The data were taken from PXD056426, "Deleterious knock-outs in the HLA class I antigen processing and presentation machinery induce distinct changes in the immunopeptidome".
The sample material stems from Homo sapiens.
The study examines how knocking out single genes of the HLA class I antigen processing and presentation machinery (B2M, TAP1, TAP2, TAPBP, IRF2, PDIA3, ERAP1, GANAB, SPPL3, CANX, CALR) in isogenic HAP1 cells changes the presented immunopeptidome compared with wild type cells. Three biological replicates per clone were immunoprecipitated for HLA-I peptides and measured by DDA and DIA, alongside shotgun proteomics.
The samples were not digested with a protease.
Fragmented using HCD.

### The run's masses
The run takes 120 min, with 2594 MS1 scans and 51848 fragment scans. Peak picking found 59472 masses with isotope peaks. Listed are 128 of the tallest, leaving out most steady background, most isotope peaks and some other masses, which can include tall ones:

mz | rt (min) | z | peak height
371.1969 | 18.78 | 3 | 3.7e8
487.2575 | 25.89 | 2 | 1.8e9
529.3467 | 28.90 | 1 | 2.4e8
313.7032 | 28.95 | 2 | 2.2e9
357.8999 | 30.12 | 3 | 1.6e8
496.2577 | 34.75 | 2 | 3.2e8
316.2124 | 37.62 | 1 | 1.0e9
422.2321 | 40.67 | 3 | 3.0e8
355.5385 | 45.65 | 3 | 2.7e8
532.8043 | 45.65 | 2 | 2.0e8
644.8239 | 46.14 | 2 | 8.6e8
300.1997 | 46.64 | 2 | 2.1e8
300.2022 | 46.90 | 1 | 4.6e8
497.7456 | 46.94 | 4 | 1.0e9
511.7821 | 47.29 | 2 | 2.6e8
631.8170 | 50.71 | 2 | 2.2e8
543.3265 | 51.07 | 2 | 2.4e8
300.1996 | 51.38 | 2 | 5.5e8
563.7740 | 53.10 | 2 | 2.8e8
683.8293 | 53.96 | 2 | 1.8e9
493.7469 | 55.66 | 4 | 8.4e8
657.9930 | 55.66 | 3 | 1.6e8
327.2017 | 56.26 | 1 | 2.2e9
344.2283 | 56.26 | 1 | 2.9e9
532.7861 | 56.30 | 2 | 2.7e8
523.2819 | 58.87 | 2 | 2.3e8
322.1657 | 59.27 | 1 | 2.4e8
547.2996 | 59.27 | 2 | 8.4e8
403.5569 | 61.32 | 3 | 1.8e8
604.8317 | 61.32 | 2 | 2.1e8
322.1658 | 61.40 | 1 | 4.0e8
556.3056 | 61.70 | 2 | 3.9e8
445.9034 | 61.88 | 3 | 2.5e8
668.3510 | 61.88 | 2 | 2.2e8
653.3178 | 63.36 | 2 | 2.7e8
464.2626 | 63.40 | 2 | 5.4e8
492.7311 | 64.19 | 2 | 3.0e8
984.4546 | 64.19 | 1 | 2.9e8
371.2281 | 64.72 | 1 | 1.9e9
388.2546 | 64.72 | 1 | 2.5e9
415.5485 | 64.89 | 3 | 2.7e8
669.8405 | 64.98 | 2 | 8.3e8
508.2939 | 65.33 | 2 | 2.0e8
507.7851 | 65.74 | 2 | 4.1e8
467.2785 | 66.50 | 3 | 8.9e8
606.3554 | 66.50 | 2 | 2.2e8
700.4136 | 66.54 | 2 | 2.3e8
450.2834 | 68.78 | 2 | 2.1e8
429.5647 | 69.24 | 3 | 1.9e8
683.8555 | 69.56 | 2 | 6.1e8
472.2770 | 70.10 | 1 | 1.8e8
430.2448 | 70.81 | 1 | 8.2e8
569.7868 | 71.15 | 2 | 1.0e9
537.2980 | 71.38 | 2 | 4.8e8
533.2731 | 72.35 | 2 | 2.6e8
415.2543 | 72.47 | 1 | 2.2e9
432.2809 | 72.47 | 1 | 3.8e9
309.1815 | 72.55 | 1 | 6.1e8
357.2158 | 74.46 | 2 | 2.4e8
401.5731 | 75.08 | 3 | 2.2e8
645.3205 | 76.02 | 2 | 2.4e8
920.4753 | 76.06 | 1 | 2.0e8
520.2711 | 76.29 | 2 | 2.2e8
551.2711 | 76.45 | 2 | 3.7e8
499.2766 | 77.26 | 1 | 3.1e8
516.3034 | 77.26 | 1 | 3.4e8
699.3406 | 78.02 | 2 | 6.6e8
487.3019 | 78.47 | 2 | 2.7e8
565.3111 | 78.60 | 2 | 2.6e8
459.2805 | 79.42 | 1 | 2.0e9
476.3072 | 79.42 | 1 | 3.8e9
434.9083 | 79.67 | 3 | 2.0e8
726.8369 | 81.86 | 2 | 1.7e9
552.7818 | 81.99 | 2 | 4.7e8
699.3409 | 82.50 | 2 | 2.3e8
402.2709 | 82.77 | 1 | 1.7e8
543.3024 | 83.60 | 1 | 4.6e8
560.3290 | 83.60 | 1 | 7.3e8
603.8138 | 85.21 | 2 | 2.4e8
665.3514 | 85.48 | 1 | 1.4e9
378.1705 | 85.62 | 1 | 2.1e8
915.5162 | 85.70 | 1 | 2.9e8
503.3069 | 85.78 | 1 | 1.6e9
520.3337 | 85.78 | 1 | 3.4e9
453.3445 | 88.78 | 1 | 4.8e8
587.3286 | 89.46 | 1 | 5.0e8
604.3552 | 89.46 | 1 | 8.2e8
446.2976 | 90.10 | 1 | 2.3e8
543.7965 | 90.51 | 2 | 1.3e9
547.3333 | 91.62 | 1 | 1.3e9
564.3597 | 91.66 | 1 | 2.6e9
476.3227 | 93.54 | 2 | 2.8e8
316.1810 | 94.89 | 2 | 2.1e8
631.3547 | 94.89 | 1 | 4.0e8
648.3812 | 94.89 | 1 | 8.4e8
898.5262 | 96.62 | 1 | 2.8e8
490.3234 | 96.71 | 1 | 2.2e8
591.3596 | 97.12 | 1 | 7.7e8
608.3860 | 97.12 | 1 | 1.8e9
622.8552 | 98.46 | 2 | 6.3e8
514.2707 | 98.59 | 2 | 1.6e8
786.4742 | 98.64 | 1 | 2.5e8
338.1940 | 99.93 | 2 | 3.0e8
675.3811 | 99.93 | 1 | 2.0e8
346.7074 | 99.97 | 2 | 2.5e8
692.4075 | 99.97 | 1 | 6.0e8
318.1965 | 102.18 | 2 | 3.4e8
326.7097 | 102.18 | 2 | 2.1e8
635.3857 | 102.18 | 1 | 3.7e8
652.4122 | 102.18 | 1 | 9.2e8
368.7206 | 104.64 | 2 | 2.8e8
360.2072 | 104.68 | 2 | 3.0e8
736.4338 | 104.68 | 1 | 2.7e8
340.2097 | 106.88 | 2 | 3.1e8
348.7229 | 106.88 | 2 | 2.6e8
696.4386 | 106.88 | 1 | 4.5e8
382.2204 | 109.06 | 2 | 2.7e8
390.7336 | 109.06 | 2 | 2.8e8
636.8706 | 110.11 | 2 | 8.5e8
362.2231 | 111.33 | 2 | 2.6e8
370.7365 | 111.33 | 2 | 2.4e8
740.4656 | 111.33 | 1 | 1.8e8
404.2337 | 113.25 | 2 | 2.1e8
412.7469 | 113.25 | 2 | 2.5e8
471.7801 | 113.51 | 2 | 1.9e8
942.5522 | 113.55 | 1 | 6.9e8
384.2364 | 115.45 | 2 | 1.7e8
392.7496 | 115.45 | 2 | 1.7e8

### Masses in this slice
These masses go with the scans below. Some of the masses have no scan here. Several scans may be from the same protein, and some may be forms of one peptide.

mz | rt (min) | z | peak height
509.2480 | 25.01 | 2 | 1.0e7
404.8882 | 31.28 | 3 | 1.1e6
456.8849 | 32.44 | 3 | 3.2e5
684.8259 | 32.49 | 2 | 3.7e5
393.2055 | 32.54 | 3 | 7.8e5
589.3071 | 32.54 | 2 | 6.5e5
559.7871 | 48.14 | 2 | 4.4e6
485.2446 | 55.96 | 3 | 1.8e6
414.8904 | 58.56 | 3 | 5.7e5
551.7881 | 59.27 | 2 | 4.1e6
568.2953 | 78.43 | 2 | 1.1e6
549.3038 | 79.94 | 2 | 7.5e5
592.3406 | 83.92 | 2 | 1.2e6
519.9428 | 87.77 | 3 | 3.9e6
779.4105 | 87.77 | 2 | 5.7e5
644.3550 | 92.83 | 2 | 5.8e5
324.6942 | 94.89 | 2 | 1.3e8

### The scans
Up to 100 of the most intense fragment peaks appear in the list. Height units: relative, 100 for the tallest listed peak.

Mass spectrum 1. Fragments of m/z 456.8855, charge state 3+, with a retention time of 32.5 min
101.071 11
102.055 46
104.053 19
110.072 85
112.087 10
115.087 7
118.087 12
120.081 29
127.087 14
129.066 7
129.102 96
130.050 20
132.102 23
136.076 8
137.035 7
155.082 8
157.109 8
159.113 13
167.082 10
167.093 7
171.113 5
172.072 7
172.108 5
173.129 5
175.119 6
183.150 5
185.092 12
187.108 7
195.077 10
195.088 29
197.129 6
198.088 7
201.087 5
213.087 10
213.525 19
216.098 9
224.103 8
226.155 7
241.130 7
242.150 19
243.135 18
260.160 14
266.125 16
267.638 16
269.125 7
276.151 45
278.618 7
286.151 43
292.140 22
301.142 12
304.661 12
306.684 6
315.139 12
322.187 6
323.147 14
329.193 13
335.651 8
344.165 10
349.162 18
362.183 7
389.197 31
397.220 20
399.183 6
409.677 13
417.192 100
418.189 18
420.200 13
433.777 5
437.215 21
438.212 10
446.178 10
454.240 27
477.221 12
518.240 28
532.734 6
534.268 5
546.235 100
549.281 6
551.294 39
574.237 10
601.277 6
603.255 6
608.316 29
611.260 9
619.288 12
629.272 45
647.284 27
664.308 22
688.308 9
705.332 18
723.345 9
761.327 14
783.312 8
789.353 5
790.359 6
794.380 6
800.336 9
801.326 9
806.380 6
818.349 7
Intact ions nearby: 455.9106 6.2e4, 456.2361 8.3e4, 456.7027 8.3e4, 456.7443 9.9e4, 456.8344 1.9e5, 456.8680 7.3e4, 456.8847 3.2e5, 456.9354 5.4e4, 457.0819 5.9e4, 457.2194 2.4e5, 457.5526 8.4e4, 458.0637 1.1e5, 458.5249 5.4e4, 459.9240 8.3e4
Assigned peaks:
132.102 y1
260.160 y2
397.220 y3
454.240 y4
551.294 y5
276.151 y5^2
608.316 y6
304.661 y6^2
286.151 b2
417.192 b3
546.235 b4
647.284 b5
761.327 b6
818.349 b7
409.677 b7^2
242.150 y2-H2O
243.135 y2-NH3
437.215 y4-NH3
534.268 y5-NH3
267.638 y5-NH3^2
705.332 y7-NH3
806.380 y8-NH3
269.125 b2-NH3
399.183 b3-H2O
629.272 b5-H2O
315.139 b5-H2O^2
800.336 b7-H2O
801.326 b7-NH3
389.197 a3
518.240 a4
619.288 a5
127.087 internal GP-CO
155.082 internal GP
167.093 internal GH-CO
172.072 internal NG
195.088 internal GH
198.088 internal TN-H2O
216.098 internal TN
266.125 internal HQ
292.140 internal PGH
323.147 internal GHQ
349.162 internal GPGH
420.200 internal PGHQ
101.071 imm Q
102.055 imm E
104.053 imm M
110.072 imm H
112.087 imm R-NH3
Rank 1: REMETNGPGHQL
How sure: almost certain

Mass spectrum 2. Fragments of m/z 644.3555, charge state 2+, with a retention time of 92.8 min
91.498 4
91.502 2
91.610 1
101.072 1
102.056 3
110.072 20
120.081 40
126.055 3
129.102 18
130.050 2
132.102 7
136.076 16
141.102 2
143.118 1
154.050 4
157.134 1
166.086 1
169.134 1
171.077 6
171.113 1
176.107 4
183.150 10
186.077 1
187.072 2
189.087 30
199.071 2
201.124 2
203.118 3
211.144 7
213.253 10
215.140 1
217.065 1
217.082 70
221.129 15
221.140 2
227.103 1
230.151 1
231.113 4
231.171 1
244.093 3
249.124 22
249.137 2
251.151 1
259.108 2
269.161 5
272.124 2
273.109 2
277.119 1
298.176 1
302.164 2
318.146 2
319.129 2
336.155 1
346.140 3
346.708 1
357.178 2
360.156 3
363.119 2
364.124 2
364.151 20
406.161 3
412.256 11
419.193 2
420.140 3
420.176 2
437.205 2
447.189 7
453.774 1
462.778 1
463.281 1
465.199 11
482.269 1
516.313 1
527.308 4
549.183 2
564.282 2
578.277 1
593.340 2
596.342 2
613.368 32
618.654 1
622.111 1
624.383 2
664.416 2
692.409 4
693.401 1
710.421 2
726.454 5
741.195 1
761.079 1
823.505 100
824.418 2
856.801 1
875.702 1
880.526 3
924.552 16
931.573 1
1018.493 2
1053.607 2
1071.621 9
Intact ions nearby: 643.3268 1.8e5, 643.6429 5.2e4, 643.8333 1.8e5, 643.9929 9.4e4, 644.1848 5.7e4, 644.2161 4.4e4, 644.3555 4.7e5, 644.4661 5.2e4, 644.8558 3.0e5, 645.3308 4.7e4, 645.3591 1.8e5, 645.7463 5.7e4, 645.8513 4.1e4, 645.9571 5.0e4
Assigned peaks:
132.102 y1
231.171 y2
516.313 y4
613.368 y5
726.454 y6
823.505 y7
412.256 y7^2
924.552 y8
462.778 y8^2
1071.621 y9
217.082 b2
364.151 b3
465.199 b4
596.342 y5-NH3
453.774 y8-H2O^2
1053.607 y9-H2O
527.308 y9-H2O^2
199.071 b2-H2O
346.140 b3-H2O
447.189 b4-H2O
189.087 a2
336.155 a3
437.205 a4
183.150 internal PL-CO
211.144 internal PL
221.129 internal FT-CO
231.113 internal FT-H2O
249.124 internal FT
259.108 internal EF-H2O
277.119 internal EF
482.269 internal PREV
593.340 internal PLPRE
692.409 internal PLPREV
102.056 imm E
120.081 imm F
463.281 y8^2 isotope
Rank 1: SEFTPLPREVL
How sure: almost certain

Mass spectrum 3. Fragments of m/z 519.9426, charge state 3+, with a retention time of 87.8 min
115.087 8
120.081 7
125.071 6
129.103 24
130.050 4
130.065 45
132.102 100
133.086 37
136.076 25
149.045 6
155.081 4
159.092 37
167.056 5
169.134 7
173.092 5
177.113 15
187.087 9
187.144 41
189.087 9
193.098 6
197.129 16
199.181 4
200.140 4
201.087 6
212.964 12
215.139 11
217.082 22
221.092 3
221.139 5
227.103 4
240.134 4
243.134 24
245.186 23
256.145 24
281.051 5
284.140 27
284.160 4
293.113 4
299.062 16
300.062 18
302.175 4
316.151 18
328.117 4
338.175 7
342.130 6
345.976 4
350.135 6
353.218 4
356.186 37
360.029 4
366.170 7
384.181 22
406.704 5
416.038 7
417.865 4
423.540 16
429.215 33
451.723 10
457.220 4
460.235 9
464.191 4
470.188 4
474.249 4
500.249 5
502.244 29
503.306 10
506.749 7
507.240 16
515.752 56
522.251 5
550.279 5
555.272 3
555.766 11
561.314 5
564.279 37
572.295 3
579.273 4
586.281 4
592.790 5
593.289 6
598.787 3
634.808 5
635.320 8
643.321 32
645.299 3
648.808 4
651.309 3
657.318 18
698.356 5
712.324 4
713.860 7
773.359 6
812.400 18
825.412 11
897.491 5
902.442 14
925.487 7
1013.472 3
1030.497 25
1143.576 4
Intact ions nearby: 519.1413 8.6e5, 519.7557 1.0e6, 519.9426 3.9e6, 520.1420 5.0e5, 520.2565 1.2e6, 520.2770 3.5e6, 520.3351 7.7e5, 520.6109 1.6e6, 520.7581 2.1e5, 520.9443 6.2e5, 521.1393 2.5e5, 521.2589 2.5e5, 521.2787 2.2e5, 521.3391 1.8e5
Assigned peaks:
132.102 y1
245.186 y2
561.314 b4
902.442 b7
451.723 b7^2
1030.497 b8
515.752 b8^2
564.279 b9^2
657.318 b10^2
713.860 b11^2
240.134 b2-H2O
1013.472 b8-NH3
506.749 b8-H2O^2
507.240 b8-NH3^2
555.272 b9-H2O^2
555.766 b9-NH3^2
648.808 b10-NH3^2
342.130 internal PED
470.188 internal PEDQ
120.081 imm F
159.092 imm W
Rank 1: KEFRPEDQPWLL
How sure: almost certain

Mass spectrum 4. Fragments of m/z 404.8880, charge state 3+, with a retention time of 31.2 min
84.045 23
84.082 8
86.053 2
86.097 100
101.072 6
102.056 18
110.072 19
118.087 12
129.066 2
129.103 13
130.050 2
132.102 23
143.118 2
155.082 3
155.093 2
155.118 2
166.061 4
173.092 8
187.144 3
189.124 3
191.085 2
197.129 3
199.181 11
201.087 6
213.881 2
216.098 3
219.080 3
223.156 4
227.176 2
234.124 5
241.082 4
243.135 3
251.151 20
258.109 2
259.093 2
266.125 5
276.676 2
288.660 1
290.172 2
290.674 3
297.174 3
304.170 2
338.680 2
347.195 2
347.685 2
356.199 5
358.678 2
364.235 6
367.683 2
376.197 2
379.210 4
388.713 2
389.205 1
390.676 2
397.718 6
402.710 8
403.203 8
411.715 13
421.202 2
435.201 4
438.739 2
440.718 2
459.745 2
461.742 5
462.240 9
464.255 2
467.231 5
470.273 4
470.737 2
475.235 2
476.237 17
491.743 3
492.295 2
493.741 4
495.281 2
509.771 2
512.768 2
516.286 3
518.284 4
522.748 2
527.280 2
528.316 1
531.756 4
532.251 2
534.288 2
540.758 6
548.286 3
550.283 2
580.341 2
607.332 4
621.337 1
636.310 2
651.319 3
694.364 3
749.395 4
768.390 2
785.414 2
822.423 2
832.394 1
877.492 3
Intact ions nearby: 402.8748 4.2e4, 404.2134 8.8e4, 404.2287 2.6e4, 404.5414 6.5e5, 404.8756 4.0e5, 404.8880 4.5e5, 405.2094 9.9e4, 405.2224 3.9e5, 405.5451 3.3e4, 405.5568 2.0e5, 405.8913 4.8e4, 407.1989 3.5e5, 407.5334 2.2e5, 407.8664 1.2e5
Assigned peaks:
118.087 y1
189.124 y2
464.255 y4
493.741 y9^2
550.283 y10^2
227.176 b2
364.235 b3
492.295 b4
621.337 b5
749.395 b7
877.492 b8
512.768 b9^2
548.286 b10^2
528.316 y6-CH4SO
785.414 y8-CH4SO
832.394 y8-NH3
461.742 y9-CH4SO^2
518.284 y10-CH4SO^2
199.181 a2
258.109 internal EGA
379.210 internal LHQ
84.045 imm E-H2O
84.082 imm K-NH3
86.097 imm L/I
101.072 imm Q
102.056 imm E
110.072 imm H
Rank 1: LLHQEGAKM[+15.9949]AV
How sure: almost certain

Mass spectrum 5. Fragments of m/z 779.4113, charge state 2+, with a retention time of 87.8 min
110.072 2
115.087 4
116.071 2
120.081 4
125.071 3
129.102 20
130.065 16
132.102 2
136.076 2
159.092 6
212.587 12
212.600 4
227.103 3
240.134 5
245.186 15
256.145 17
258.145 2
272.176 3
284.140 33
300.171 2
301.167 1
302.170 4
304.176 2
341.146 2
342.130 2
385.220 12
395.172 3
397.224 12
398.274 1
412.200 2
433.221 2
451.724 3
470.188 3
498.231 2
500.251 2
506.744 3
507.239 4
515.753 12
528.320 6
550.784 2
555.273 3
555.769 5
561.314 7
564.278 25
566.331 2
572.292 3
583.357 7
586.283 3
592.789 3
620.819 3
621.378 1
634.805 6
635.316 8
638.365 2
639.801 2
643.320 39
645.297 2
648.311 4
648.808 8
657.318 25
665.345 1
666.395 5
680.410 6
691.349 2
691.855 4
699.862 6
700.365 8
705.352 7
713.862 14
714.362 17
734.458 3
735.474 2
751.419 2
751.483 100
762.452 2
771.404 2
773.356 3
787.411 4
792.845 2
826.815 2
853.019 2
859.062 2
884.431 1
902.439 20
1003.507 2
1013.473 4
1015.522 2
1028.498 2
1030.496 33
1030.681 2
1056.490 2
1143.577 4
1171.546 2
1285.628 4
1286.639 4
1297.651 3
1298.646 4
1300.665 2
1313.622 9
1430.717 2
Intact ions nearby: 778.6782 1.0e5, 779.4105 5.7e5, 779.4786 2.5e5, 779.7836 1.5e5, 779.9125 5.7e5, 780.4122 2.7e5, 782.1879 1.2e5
Same neutral mass as scan 3, at another charge and at about the same time. The peaks in common include that scan's b7^2, b8, b8^2, b9^2, b10^2, b11^2, y1 and y2.
Assigned peaks:
132.102 y1
245.186 y2
528.320 y4
771.404 y6
1300.665 y10
258.145 b2
561.314 b4
787.411 b6
902.439 b7
451.724 b7^2
1030.496 b8
515.753 b8^2
564.278 b9^2
1313.622 b10
657.318 b10^2
713.862 b11^2
240.134 b2-H2O
884.431 b7-H2O
1013.473 b8-NH3
506.744 b8-H2O^2
507.239 b8-NH3^2
555.273 b9-H2O^2
555.769 b9-NH3^2
648.311 b10-H2O^2
648.808 b10-NH3^2
705.352 b11-NH3^2
1285.628 a10
341.146 internal DQP
342.130 internal PED
397.224 internal PWL
412.200 internal QPW
433.221 internal EFR
470.188 internal PEDQ
498.231 internal RPED
120.081 imm F
159.092 imm W
714.362 b11^2 isotope
1286.639 a10 isotope
Rank 1: KEFRPEDQPWLL
How sure: almost certain

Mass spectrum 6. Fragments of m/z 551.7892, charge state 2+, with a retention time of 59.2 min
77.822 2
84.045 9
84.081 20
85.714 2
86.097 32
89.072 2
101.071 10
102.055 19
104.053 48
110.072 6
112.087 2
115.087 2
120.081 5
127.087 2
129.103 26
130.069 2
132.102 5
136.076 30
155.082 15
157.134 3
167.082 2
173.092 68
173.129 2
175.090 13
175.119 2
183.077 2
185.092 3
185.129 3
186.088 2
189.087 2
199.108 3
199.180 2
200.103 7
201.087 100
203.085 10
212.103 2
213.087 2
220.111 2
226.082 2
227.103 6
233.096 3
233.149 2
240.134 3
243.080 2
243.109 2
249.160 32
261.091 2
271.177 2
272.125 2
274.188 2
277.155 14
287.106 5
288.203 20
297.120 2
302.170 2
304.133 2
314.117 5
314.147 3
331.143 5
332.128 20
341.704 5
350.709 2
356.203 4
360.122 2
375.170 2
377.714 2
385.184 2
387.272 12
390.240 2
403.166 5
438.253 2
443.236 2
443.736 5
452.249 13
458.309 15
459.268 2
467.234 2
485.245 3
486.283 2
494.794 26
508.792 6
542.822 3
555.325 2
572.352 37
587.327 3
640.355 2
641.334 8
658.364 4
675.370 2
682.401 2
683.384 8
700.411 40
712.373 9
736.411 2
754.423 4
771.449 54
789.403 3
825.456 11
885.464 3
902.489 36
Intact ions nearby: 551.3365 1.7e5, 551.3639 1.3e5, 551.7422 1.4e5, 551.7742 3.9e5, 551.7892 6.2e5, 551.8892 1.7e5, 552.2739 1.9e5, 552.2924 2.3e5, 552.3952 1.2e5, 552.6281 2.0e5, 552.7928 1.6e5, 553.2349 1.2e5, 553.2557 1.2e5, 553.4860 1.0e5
Assigned peaks:
132.102 y1
288.203 y2
387.272 y3
458.309 y4
572.352 y5
700.411 y6
350.709 y6^2
771.449 y7
902.489 y8
201.087 b2
332.128 b3
403.166 b4
271.177 y2-NH3
555.325 y5-NH3
683.384 y6-NH3
754.423 y7-NH3
377.714 y7-NH3^2
885.464 y8-NH3
443.236 y8-NH3^2
183.077 b2-H2O
314.117 b3-H2O
173.092 a2
304.133 a3
375.170 a4
175.090 internal MA-CO
186.088 internal NA
200.103 internal AQ
203.085 internal MA
233.096 internal EM-CO
243.080 internal EM-H2O
243.109 internal QN
261.091 internal EM
314.147 internal AQN
331.143 internal MAQ
385.184 internal AQNA
84.045 imm E-H2O
86.097 imm L/I
101.071 imm Q
102.055 imm E
104.053 imm M
112.087 imm R-NH3
Rank 1: AEMAQNAVRL
How sure: almost certain

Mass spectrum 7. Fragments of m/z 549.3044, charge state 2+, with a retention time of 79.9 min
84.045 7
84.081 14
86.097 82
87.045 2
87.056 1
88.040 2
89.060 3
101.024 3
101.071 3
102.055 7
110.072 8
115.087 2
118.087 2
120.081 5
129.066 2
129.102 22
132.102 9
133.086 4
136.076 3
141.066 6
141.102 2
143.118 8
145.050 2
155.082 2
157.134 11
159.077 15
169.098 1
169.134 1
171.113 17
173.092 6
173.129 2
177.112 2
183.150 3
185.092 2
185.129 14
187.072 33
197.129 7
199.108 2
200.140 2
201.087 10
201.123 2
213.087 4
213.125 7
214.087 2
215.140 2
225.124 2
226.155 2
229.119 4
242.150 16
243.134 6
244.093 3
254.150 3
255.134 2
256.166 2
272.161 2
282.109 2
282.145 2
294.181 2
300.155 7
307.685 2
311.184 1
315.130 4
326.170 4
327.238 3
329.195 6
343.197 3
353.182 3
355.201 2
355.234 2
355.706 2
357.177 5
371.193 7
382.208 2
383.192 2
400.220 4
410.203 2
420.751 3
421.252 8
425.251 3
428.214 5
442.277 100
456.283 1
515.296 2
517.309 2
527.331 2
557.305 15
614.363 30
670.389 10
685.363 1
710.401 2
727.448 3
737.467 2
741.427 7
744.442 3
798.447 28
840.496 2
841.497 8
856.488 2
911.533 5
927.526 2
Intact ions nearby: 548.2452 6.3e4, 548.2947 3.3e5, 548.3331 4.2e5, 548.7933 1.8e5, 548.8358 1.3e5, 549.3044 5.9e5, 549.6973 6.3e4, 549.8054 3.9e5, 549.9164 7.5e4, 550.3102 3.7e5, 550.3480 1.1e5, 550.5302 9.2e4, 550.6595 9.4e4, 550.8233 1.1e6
Assigned peaks:
132.102 y1
442.277 y4
557.305 y5
670.389 y6
741.427 y7
798.447 y8
911.533 y9
187.072 b2
300.155 b3
357.177 b4
428.214 b5
425.251 y4-NH3
282.145 b3-H2O
410.203 b5-H2O
159.077 a2
272.161 a3
400.220 a5
101.071 internal GA-CO
129.066 internal GA
143.118 internal LG-CO
155.082 internal PG
157.134 internal AI-CO
171.113 internal LG
185.092 internal DP-CO
185.129 internal AI
201.123 internal ID-CO
213.087 internal DP
215.140 internal EL-CO
225.124 internal EL-H2O
229.119 internal ID
242.150 internal LGA
243.134 internal EL
311.184 internal PGR
326.170 internal IDP
355.234 internal LGAI
371.193 internal ELGA
383.192 internal IDPG
84.045 imm E-H2O
86.097 imm L/I
88.040 imm D
102.055 imm E
Rank 1: GELGAIDPGRL
How sure: almost certain

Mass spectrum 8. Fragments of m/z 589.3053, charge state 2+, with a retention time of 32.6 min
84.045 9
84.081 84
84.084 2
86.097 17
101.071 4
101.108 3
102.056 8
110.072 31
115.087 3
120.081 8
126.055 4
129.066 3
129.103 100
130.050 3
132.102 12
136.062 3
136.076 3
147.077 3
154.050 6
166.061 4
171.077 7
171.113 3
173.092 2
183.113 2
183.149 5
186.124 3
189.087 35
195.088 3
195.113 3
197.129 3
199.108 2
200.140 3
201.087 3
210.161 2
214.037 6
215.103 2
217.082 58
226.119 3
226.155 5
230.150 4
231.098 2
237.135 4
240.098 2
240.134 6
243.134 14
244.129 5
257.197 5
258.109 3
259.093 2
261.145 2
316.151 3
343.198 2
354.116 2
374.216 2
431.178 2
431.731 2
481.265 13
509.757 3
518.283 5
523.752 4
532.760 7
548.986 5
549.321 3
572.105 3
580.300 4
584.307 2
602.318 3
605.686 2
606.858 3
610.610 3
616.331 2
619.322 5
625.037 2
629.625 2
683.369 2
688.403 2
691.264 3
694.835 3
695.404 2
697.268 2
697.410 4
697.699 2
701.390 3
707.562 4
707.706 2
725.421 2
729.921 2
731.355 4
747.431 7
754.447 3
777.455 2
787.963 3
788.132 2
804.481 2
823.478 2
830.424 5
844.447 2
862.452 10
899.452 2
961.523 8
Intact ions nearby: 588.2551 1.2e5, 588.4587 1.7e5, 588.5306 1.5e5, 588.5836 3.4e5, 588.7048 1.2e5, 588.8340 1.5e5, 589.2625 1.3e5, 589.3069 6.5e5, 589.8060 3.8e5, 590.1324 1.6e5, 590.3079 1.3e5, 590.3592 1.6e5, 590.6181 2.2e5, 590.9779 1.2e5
Assigned peaks:
132.102 y1
261.145 y2
518.283 y4
747.431 y6
374.216 y6^2
862.452 y7
431.731 y7^2
961.523 y8
481.265 y8^2
217.082 b2
316.151 b3
431.178 b4
523.752 b9^2
243.134 y2-H2O
844.447 y7-H2O
899.452 b8-H2O
189.087 a2
580.300 prec-H2O^2
343.198 internal VDK
84.045 imm E-H2O
84.081 imm K-NH3
86.097 imm L/I
101.108 imm K
102.056 imm E
Rank 1: SEVDKTKEEL
How sure: almost certain

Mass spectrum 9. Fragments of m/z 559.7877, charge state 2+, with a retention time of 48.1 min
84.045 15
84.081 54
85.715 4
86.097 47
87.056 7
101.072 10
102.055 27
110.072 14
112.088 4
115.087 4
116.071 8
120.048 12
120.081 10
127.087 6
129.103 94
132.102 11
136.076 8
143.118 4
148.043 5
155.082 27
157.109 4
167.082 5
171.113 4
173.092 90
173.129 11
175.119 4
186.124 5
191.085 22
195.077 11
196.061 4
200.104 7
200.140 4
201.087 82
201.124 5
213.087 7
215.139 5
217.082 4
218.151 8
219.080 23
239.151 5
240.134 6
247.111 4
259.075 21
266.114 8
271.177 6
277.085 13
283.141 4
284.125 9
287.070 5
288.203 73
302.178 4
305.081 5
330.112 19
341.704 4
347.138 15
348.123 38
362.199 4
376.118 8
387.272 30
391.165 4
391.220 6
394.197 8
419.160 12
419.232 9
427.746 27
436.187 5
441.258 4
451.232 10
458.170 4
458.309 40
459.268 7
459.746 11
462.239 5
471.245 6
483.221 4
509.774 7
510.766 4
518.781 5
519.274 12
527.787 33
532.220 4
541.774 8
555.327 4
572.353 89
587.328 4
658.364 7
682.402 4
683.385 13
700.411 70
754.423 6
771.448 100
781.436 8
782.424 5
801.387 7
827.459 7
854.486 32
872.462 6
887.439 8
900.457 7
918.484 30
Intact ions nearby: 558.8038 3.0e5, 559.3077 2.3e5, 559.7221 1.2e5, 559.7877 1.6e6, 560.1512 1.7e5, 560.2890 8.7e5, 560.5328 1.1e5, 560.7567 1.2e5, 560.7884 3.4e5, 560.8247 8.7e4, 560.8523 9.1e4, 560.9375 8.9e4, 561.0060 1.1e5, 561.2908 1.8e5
Against scan 6, the neutral mass is about 16.00 Da heavier. Shared peaks include scan 6's b2, y1, y2, y3, y4, y5, y6 and y7. Shifted by that mass: scan 6's b3 to 348.123, b4 to 419.160, y8 to 918.484.
Assigned peaks:
132.102 y1
288.203 y2
387.272 y3
458.309 y4
572.353 y5
700.411 y6
771.448 y7
918.484 y8
459.746 y8^2
201.087 b2
348.123 b3
419.160 b4
271.177 y2-NH3
555.327 y5-NH3
683.385 y6-NH3
754.423 y7-NH3
854.486 y8-CH4SO
427.746 y8-CH4SO^2
451.232 y8-NH3^2
284.125 b3-CH4SO
330.112 b3-H2O
483.221 b5-CH4SO
173.092 a2
391.165 a4
527.787 prec-CH4SO^2
143.118 internal AV-CO
171.113 internal AV
191.085 internal M[+15.9949]A-CO
200.104 internal AQ
219.080 internal M[+15.9949]A
259.075 internal EM[+15.9949]-H2O
277.085 internal EM[+15.9949]
347.138 internal M[+15.9949]AQ
441.258 internal NAVR
84.045 imm E-H2O
86.097 imm L/I
87.056 imm N
101.072 imm Q
102.055 imm E
112.088 imm R-NH3
Rank 1: AEM[+15.9949]AQNAVRL
How sure: almost certain

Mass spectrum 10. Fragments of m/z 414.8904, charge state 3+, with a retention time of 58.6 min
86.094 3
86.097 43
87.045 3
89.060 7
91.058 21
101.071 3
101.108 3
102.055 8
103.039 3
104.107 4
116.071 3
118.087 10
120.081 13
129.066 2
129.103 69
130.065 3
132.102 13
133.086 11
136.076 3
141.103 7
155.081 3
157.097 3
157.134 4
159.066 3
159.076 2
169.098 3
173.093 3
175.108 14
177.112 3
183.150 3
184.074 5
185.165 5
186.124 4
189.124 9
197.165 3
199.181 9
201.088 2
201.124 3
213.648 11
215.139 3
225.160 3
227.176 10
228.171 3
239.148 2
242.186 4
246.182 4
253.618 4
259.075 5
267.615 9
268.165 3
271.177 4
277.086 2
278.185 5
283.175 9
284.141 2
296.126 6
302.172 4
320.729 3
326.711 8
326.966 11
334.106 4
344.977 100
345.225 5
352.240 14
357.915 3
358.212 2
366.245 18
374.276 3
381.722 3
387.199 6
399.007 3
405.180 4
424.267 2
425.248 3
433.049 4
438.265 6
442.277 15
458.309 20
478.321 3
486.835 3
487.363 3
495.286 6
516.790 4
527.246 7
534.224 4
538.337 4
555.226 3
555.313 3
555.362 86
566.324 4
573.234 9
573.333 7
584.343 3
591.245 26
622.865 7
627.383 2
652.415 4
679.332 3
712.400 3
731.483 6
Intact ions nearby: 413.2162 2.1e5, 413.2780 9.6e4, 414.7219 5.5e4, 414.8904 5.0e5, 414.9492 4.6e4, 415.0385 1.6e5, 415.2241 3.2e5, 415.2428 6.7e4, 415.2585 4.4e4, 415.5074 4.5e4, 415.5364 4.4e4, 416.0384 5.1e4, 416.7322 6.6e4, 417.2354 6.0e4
Assigned peaks:
132.102 y1
458.309 y4
555.362 y5
278.185 y5^2
652.415 y6
326.711 y6^2
405.180 b3
534.224 b4
267.615 b4^2
591.245 b5
296.126 b5^2
271.177 y2-NH3
538.337 y5-NH3
527.246 b5-CH4SO
573.234 b5-H2O
101.108 a1
268.165 internal PGL
334.106 internal M[+15.9949]EG
424.267 internal PGLR
86.097 imm L/I
102.055 imm E
Rank 1: KEM[+15.9949]EGPPGLRL
How sure: almost certain

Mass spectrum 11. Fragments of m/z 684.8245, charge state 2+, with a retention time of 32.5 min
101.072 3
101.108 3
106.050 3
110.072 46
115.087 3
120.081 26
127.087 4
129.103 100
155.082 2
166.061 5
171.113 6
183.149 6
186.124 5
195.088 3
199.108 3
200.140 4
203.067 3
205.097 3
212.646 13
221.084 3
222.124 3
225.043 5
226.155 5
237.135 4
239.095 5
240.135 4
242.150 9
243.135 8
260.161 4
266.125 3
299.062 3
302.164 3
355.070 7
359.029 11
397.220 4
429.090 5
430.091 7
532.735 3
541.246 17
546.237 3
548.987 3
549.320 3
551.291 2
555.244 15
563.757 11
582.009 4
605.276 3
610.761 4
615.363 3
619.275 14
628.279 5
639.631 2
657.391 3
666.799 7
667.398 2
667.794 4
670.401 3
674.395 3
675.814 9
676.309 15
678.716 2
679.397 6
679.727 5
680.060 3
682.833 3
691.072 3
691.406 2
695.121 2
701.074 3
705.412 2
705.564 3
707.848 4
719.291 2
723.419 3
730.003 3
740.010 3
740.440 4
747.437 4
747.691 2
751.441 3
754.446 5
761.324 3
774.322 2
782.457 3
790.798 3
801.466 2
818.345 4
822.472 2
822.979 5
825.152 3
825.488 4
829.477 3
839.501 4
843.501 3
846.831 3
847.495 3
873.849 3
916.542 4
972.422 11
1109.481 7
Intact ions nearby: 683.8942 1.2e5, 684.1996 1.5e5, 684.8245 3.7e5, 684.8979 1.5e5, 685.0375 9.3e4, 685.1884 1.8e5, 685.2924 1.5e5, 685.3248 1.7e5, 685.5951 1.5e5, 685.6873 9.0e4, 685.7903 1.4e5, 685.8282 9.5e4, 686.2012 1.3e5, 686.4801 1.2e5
Same neutral mass as scan 1, at another charge and at about the same time. Shared peaks include that scan's b4, b6, b7, y2, y3 and y5.
Assigned peaks:
260.161 y2
397.220 y3
551.291 y5
546.237 b4
761.324 b6
818.345 b7
972.422 b9
1109.481 b10
555.244 b10^2
619.275 b11^2
242.150 y2-H2O
243.135 y2-NH3
610.761 b11-NH3^2
675.814 prec-H2O^2
676.309 prec-NH3^2
101.072 imm Q
110.072 imm H
Rank 1: REMETNGPGHQL
How sure: almost certain

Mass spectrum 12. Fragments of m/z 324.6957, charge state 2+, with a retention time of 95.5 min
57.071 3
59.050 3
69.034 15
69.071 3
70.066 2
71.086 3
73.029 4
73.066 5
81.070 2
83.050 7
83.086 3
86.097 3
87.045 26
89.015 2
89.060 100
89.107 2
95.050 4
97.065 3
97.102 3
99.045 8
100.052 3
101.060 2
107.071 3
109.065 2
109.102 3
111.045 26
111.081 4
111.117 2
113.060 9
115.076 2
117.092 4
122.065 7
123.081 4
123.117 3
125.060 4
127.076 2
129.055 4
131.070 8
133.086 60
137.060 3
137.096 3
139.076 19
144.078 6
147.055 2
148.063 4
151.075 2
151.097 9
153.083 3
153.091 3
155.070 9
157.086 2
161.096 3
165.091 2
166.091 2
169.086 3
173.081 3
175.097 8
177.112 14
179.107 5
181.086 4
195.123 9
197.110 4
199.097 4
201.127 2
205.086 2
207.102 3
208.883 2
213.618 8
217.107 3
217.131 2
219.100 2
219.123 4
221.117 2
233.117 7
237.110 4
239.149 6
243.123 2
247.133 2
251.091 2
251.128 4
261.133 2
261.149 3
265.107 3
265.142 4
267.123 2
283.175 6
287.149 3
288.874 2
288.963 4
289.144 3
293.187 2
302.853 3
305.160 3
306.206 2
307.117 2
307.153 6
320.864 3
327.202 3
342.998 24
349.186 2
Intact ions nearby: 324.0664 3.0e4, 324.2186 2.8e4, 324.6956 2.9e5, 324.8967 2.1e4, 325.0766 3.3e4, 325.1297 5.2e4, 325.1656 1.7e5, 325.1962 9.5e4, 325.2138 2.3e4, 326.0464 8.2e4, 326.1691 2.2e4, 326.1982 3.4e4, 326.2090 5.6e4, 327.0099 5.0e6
Assigned peaks: none
Rank 1: no peptide assigned

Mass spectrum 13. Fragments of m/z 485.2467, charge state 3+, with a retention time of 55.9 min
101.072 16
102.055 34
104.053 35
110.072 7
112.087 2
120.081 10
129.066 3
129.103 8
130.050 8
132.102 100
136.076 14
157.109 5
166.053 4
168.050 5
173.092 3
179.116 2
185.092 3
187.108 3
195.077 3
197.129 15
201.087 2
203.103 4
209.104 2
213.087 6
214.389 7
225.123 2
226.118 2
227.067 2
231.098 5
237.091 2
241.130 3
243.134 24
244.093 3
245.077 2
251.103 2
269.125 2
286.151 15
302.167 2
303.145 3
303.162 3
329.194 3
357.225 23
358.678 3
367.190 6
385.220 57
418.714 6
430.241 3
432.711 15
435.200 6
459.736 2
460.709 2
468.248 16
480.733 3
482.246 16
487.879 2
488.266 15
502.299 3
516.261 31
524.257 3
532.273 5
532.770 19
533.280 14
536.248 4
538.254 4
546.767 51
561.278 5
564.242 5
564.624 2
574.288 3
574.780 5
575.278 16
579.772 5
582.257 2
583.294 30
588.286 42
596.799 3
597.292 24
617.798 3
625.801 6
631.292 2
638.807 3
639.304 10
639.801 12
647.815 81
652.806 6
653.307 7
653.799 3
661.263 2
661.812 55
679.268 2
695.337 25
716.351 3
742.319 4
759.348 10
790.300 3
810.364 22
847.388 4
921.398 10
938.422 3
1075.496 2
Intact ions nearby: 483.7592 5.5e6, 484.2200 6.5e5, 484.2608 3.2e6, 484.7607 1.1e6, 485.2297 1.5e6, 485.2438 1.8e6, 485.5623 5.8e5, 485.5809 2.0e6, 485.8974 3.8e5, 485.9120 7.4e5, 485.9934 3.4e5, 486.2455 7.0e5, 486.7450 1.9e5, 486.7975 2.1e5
Assigned peaks:
132.102 y1
286.151 b2
303.162 b4^2
367.190 b5^2
432.711 b6^2
482.246 b7^2
546.767 b8^2
597.292 b9^2
661.812 b10^2
243.134 y2-H2O
269.125 b2-NH3
588.286 b4-NH3
716.351 b5-NH3
358.678 b5-NH3^2
847.388 b6-NH3
1075.496 b8-NH3
538.254 b8-NH3^2
652.806 b10-H2O^2
101.072 imm Q
102.055 imm E
104.053 imm M
112.087 imm R-NH3
136.076 imm Y
653.307 b10-H2O^2 isotope
Rank 1: REYRQMVETEL
How sure: highly likely

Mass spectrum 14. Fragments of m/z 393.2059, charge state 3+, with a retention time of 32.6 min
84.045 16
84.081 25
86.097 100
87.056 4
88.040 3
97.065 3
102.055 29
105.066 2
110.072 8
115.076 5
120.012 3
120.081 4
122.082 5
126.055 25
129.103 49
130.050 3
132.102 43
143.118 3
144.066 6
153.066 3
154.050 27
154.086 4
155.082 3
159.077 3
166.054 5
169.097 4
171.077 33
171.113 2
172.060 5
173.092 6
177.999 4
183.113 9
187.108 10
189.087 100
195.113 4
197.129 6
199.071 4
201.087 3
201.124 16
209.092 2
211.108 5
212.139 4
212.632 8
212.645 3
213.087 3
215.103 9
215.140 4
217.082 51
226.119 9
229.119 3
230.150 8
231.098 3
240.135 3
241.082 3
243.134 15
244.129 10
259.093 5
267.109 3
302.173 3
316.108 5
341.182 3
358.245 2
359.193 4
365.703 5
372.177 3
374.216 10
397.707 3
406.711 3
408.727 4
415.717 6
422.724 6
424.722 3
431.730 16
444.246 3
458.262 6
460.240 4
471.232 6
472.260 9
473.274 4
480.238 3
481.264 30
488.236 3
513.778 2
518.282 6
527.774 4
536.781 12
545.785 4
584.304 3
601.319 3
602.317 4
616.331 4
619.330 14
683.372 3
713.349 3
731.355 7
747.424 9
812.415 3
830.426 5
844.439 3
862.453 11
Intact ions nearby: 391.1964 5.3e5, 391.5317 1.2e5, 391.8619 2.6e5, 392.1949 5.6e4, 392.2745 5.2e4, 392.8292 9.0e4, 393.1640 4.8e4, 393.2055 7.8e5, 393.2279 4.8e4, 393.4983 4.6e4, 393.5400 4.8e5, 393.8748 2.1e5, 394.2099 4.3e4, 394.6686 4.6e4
Same neutral mass as scan 8, at another charge and at about the same time. The peaks in common include that scan's b2, y1, y4, y6, y6^2, y7, y7^2 and y8^2.
Assigned peaks:
132.102 y1
518.282 y4
619.330 y5
747.424 y6
374.216 y6^2
862.453 y7
431.730 y7^2
481.264 y8^2
545.785 y9^2
217.082 b2
243.134 y2-H2O
372.177 y3-H2O
601.319 y5-H2O
365.703 y6-NH3^2
844.439 y7-H2O
422.724 y7-H2O^2
472.260 y8-H2O^2
536.781 y9-H2O^2
199.071 b2-H2O
189.087 a2
187.108 internal VD-CO
201.124 internal EV-CO
211.108 internal EV-H2O
212.139 internal KT-H2O
215.103 internal VD
229.119 internal EV
230.150 internal KT
231.098 internal EE-CO
241.082 internal EE-H2O
244.129 internal DK
259.093 internal EE
341.182 internal TKE-H2O
358.245 internal KTK
359.193 internal TKE
444.246 internal VDKT
473.274 internal DKTK
488.236 internal TKEE
84.045 imm E-H2O
84.081 imm K-NH3
86.097 imm L/I
88.040 imm D
102.055 imm E
Rank 1: SEVDKTKEEL
How sure: almost certain

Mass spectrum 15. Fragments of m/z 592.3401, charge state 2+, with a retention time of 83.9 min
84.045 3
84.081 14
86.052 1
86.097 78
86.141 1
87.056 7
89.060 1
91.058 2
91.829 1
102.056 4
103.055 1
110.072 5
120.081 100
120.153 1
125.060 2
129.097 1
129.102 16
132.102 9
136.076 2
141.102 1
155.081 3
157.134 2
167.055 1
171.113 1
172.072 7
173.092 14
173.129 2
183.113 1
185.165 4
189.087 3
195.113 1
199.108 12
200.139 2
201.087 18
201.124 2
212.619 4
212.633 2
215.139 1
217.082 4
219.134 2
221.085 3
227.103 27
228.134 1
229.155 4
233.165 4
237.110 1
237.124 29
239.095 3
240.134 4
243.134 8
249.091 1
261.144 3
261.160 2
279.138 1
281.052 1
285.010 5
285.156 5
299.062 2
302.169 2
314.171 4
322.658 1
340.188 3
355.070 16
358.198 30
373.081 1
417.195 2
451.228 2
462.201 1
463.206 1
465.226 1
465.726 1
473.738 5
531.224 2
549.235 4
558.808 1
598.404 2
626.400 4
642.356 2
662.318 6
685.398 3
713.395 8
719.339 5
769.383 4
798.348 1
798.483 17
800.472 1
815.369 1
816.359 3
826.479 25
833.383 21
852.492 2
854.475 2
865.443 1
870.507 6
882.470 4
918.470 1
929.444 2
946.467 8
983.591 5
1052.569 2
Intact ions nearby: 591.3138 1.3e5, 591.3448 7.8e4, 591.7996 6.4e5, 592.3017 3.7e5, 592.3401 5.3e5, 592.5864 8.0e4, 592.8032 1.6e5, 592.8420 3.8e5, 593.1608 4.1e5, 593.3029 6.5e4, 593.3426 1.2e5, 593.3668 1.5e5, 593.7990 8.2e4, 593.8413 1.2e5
Assigned peaks:
132.102 y1
261.144 y2
358.198 y3
870.507 y8
983.591 y9
201.087 b2
314.171 b3
642.356 b6
713.395 b7
826.479 b8
1052.569 b10
243.134 y2-H2O
340.188 y3-H2O
852.492 y8-H2O
173.092 a2
685.398 a7
798.483 a8
84.045 imm E-H2O
86.097 imm L/I
102.056 imm E
Rank 1: AELATRALPEL
How sure: about even
Could also be: AELATRAIPEL [about even]

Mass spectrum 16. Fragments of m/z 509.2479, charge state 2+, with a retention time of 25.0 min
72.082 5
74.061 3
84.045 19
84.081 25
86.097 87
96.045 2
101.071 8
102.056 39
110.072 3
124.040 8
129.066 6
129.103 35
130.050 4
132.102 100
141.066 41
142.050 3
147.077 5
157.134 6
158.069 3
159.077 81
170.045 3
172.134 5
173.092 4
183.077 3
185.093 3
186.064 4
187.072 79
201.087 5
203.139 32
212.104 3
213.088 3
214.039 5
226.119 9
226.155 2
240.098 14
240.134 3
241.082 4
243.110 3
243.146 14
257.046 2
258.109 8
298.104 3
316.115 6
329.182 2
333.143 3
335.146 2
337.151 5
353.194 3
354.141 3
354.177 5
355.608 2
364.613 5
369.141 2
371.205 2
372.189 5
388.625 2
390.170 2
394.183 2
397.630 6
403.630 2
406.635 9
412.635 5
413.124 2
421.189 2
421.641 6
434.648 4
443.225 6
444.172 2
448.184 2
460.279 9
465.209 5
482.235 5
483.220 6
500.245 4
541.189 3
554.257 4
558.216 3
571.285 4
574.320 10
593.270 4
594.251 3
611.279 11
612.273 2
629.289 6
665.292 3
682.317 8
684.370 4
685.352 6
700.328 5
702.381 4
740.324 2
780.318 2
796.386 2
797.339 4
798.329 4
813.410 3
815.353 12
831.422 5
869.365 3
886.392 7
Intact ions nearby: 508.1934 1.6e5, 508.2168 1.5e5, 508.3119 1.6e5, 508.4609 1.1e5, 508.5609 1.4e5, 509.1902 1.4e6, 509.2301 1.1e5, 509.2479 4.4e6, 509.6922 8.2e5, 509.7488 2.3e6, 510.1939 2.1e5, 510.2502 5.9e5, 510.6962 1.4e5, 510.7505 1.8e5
Assigned peaks:
132.102 y1
203.139 y2
460.279 y4
574.320 y5
702.381 y6
831.422 y7
187.072 b2
316.115 b3
444.172 b4
558.216 b5
815.353 b7
886.392 b8
684.370 y6-H2O
685.352 y6-NH3
813.410 y7-H2O
298.104 b3-H2O
541.189 b5-NH3
335.146 b6-NH3^2
797.339 b7-H2O
798.329 b7-NH3
869.365 b8-NH3
159.077 a2
500.245 prec-H2O^2
173.092 internal EA-CO
183.077 internal EA-H2O
201.087 internal EA
240.098 internal EQ-H2O
243.110 internal QN
243.146 internal NK
258.109 internal EQ
329.182 internal KEA
354.177 internal NKE-H2O
371.205 internal QNK
372.189 internal NKE
443.225 internal NKEA
84.045 imm E-H2O
84.081 imm K-NH3
86.097 imm L/I
101.071 imm Q
102.056 imm E
Rank 1: GEEQNKEAL
How sure: almost certain

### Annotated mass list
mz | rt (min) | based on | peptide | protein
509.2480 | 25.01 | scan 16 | GEEQNKEAL | YWHAE
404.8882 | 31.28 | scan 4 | LLHQEGAKM[+15.9949]AV | CTNNB1
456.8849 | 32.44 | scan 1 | REMETNGPGHQL | ATR
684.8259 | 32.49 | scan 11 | REMETNGPGHQL | ATR
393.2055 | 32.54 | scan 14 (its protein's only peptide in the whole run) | SEVDKTKEEL | CTAGE15 (or a close relative) (rests on one peptide)
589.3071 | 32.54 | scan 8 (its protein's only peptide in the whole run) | SEVDKTKEEL | CTAGE15 (or a close relative) (rests on one peptide)
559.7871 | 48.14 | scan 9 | AEM[+15.9949]AQNAVRL | CTNNB1
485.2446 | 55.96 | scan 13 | REYRQMVETEL | YWHAE
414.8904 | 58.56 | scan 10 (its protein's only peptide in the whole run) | KEM[+15.9949]EGPPGLRL | H6PD (rests on one peptide)
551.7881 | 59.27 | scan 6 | AEMAQNAVRL | CTNNB1
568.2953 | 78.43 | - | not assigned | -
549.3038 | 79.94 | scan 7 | GELGAIDPGRL | ATR
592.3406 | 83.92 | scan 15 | AELATRALPEL (I or L uncertain) | CTNNB1 (or a close relative)
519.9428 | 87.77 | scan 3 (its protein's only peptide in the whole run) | KEFRPEDQPWLL | GTF2F1 (rests on one peptide)
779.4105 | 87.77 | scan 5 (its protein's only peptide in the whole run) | KEFRPEDQPWLL | GTF2F1 (rests on one peptide)
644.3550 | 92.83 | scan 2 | SEFTPLPREVL | SLC25A46
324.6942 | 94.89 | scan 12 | not assigned | -

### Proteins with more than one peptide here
- Scans 1, 7 and 11: 2 peptides of Serine/threonine-protein kinase ATR (ATR, Q13535). These scans cover residues 1359-1369 and 1431-1442 of its 2644 residues.
- Scans 4, 6, 9 and 15: 3 peptides of Catenin beta-1 (CTNNB1, P35222). These scans cover residues 146-156, 263-273 and 478-487 of its 781 residues. 1 of the peptides could also come from a close relative.
- Scans 13 and 16: 2 peptides of 14-3-3 protein epsilon (YWHAE, P62258). These scans cover residues 83-93 and 239-247 of its 255 residues.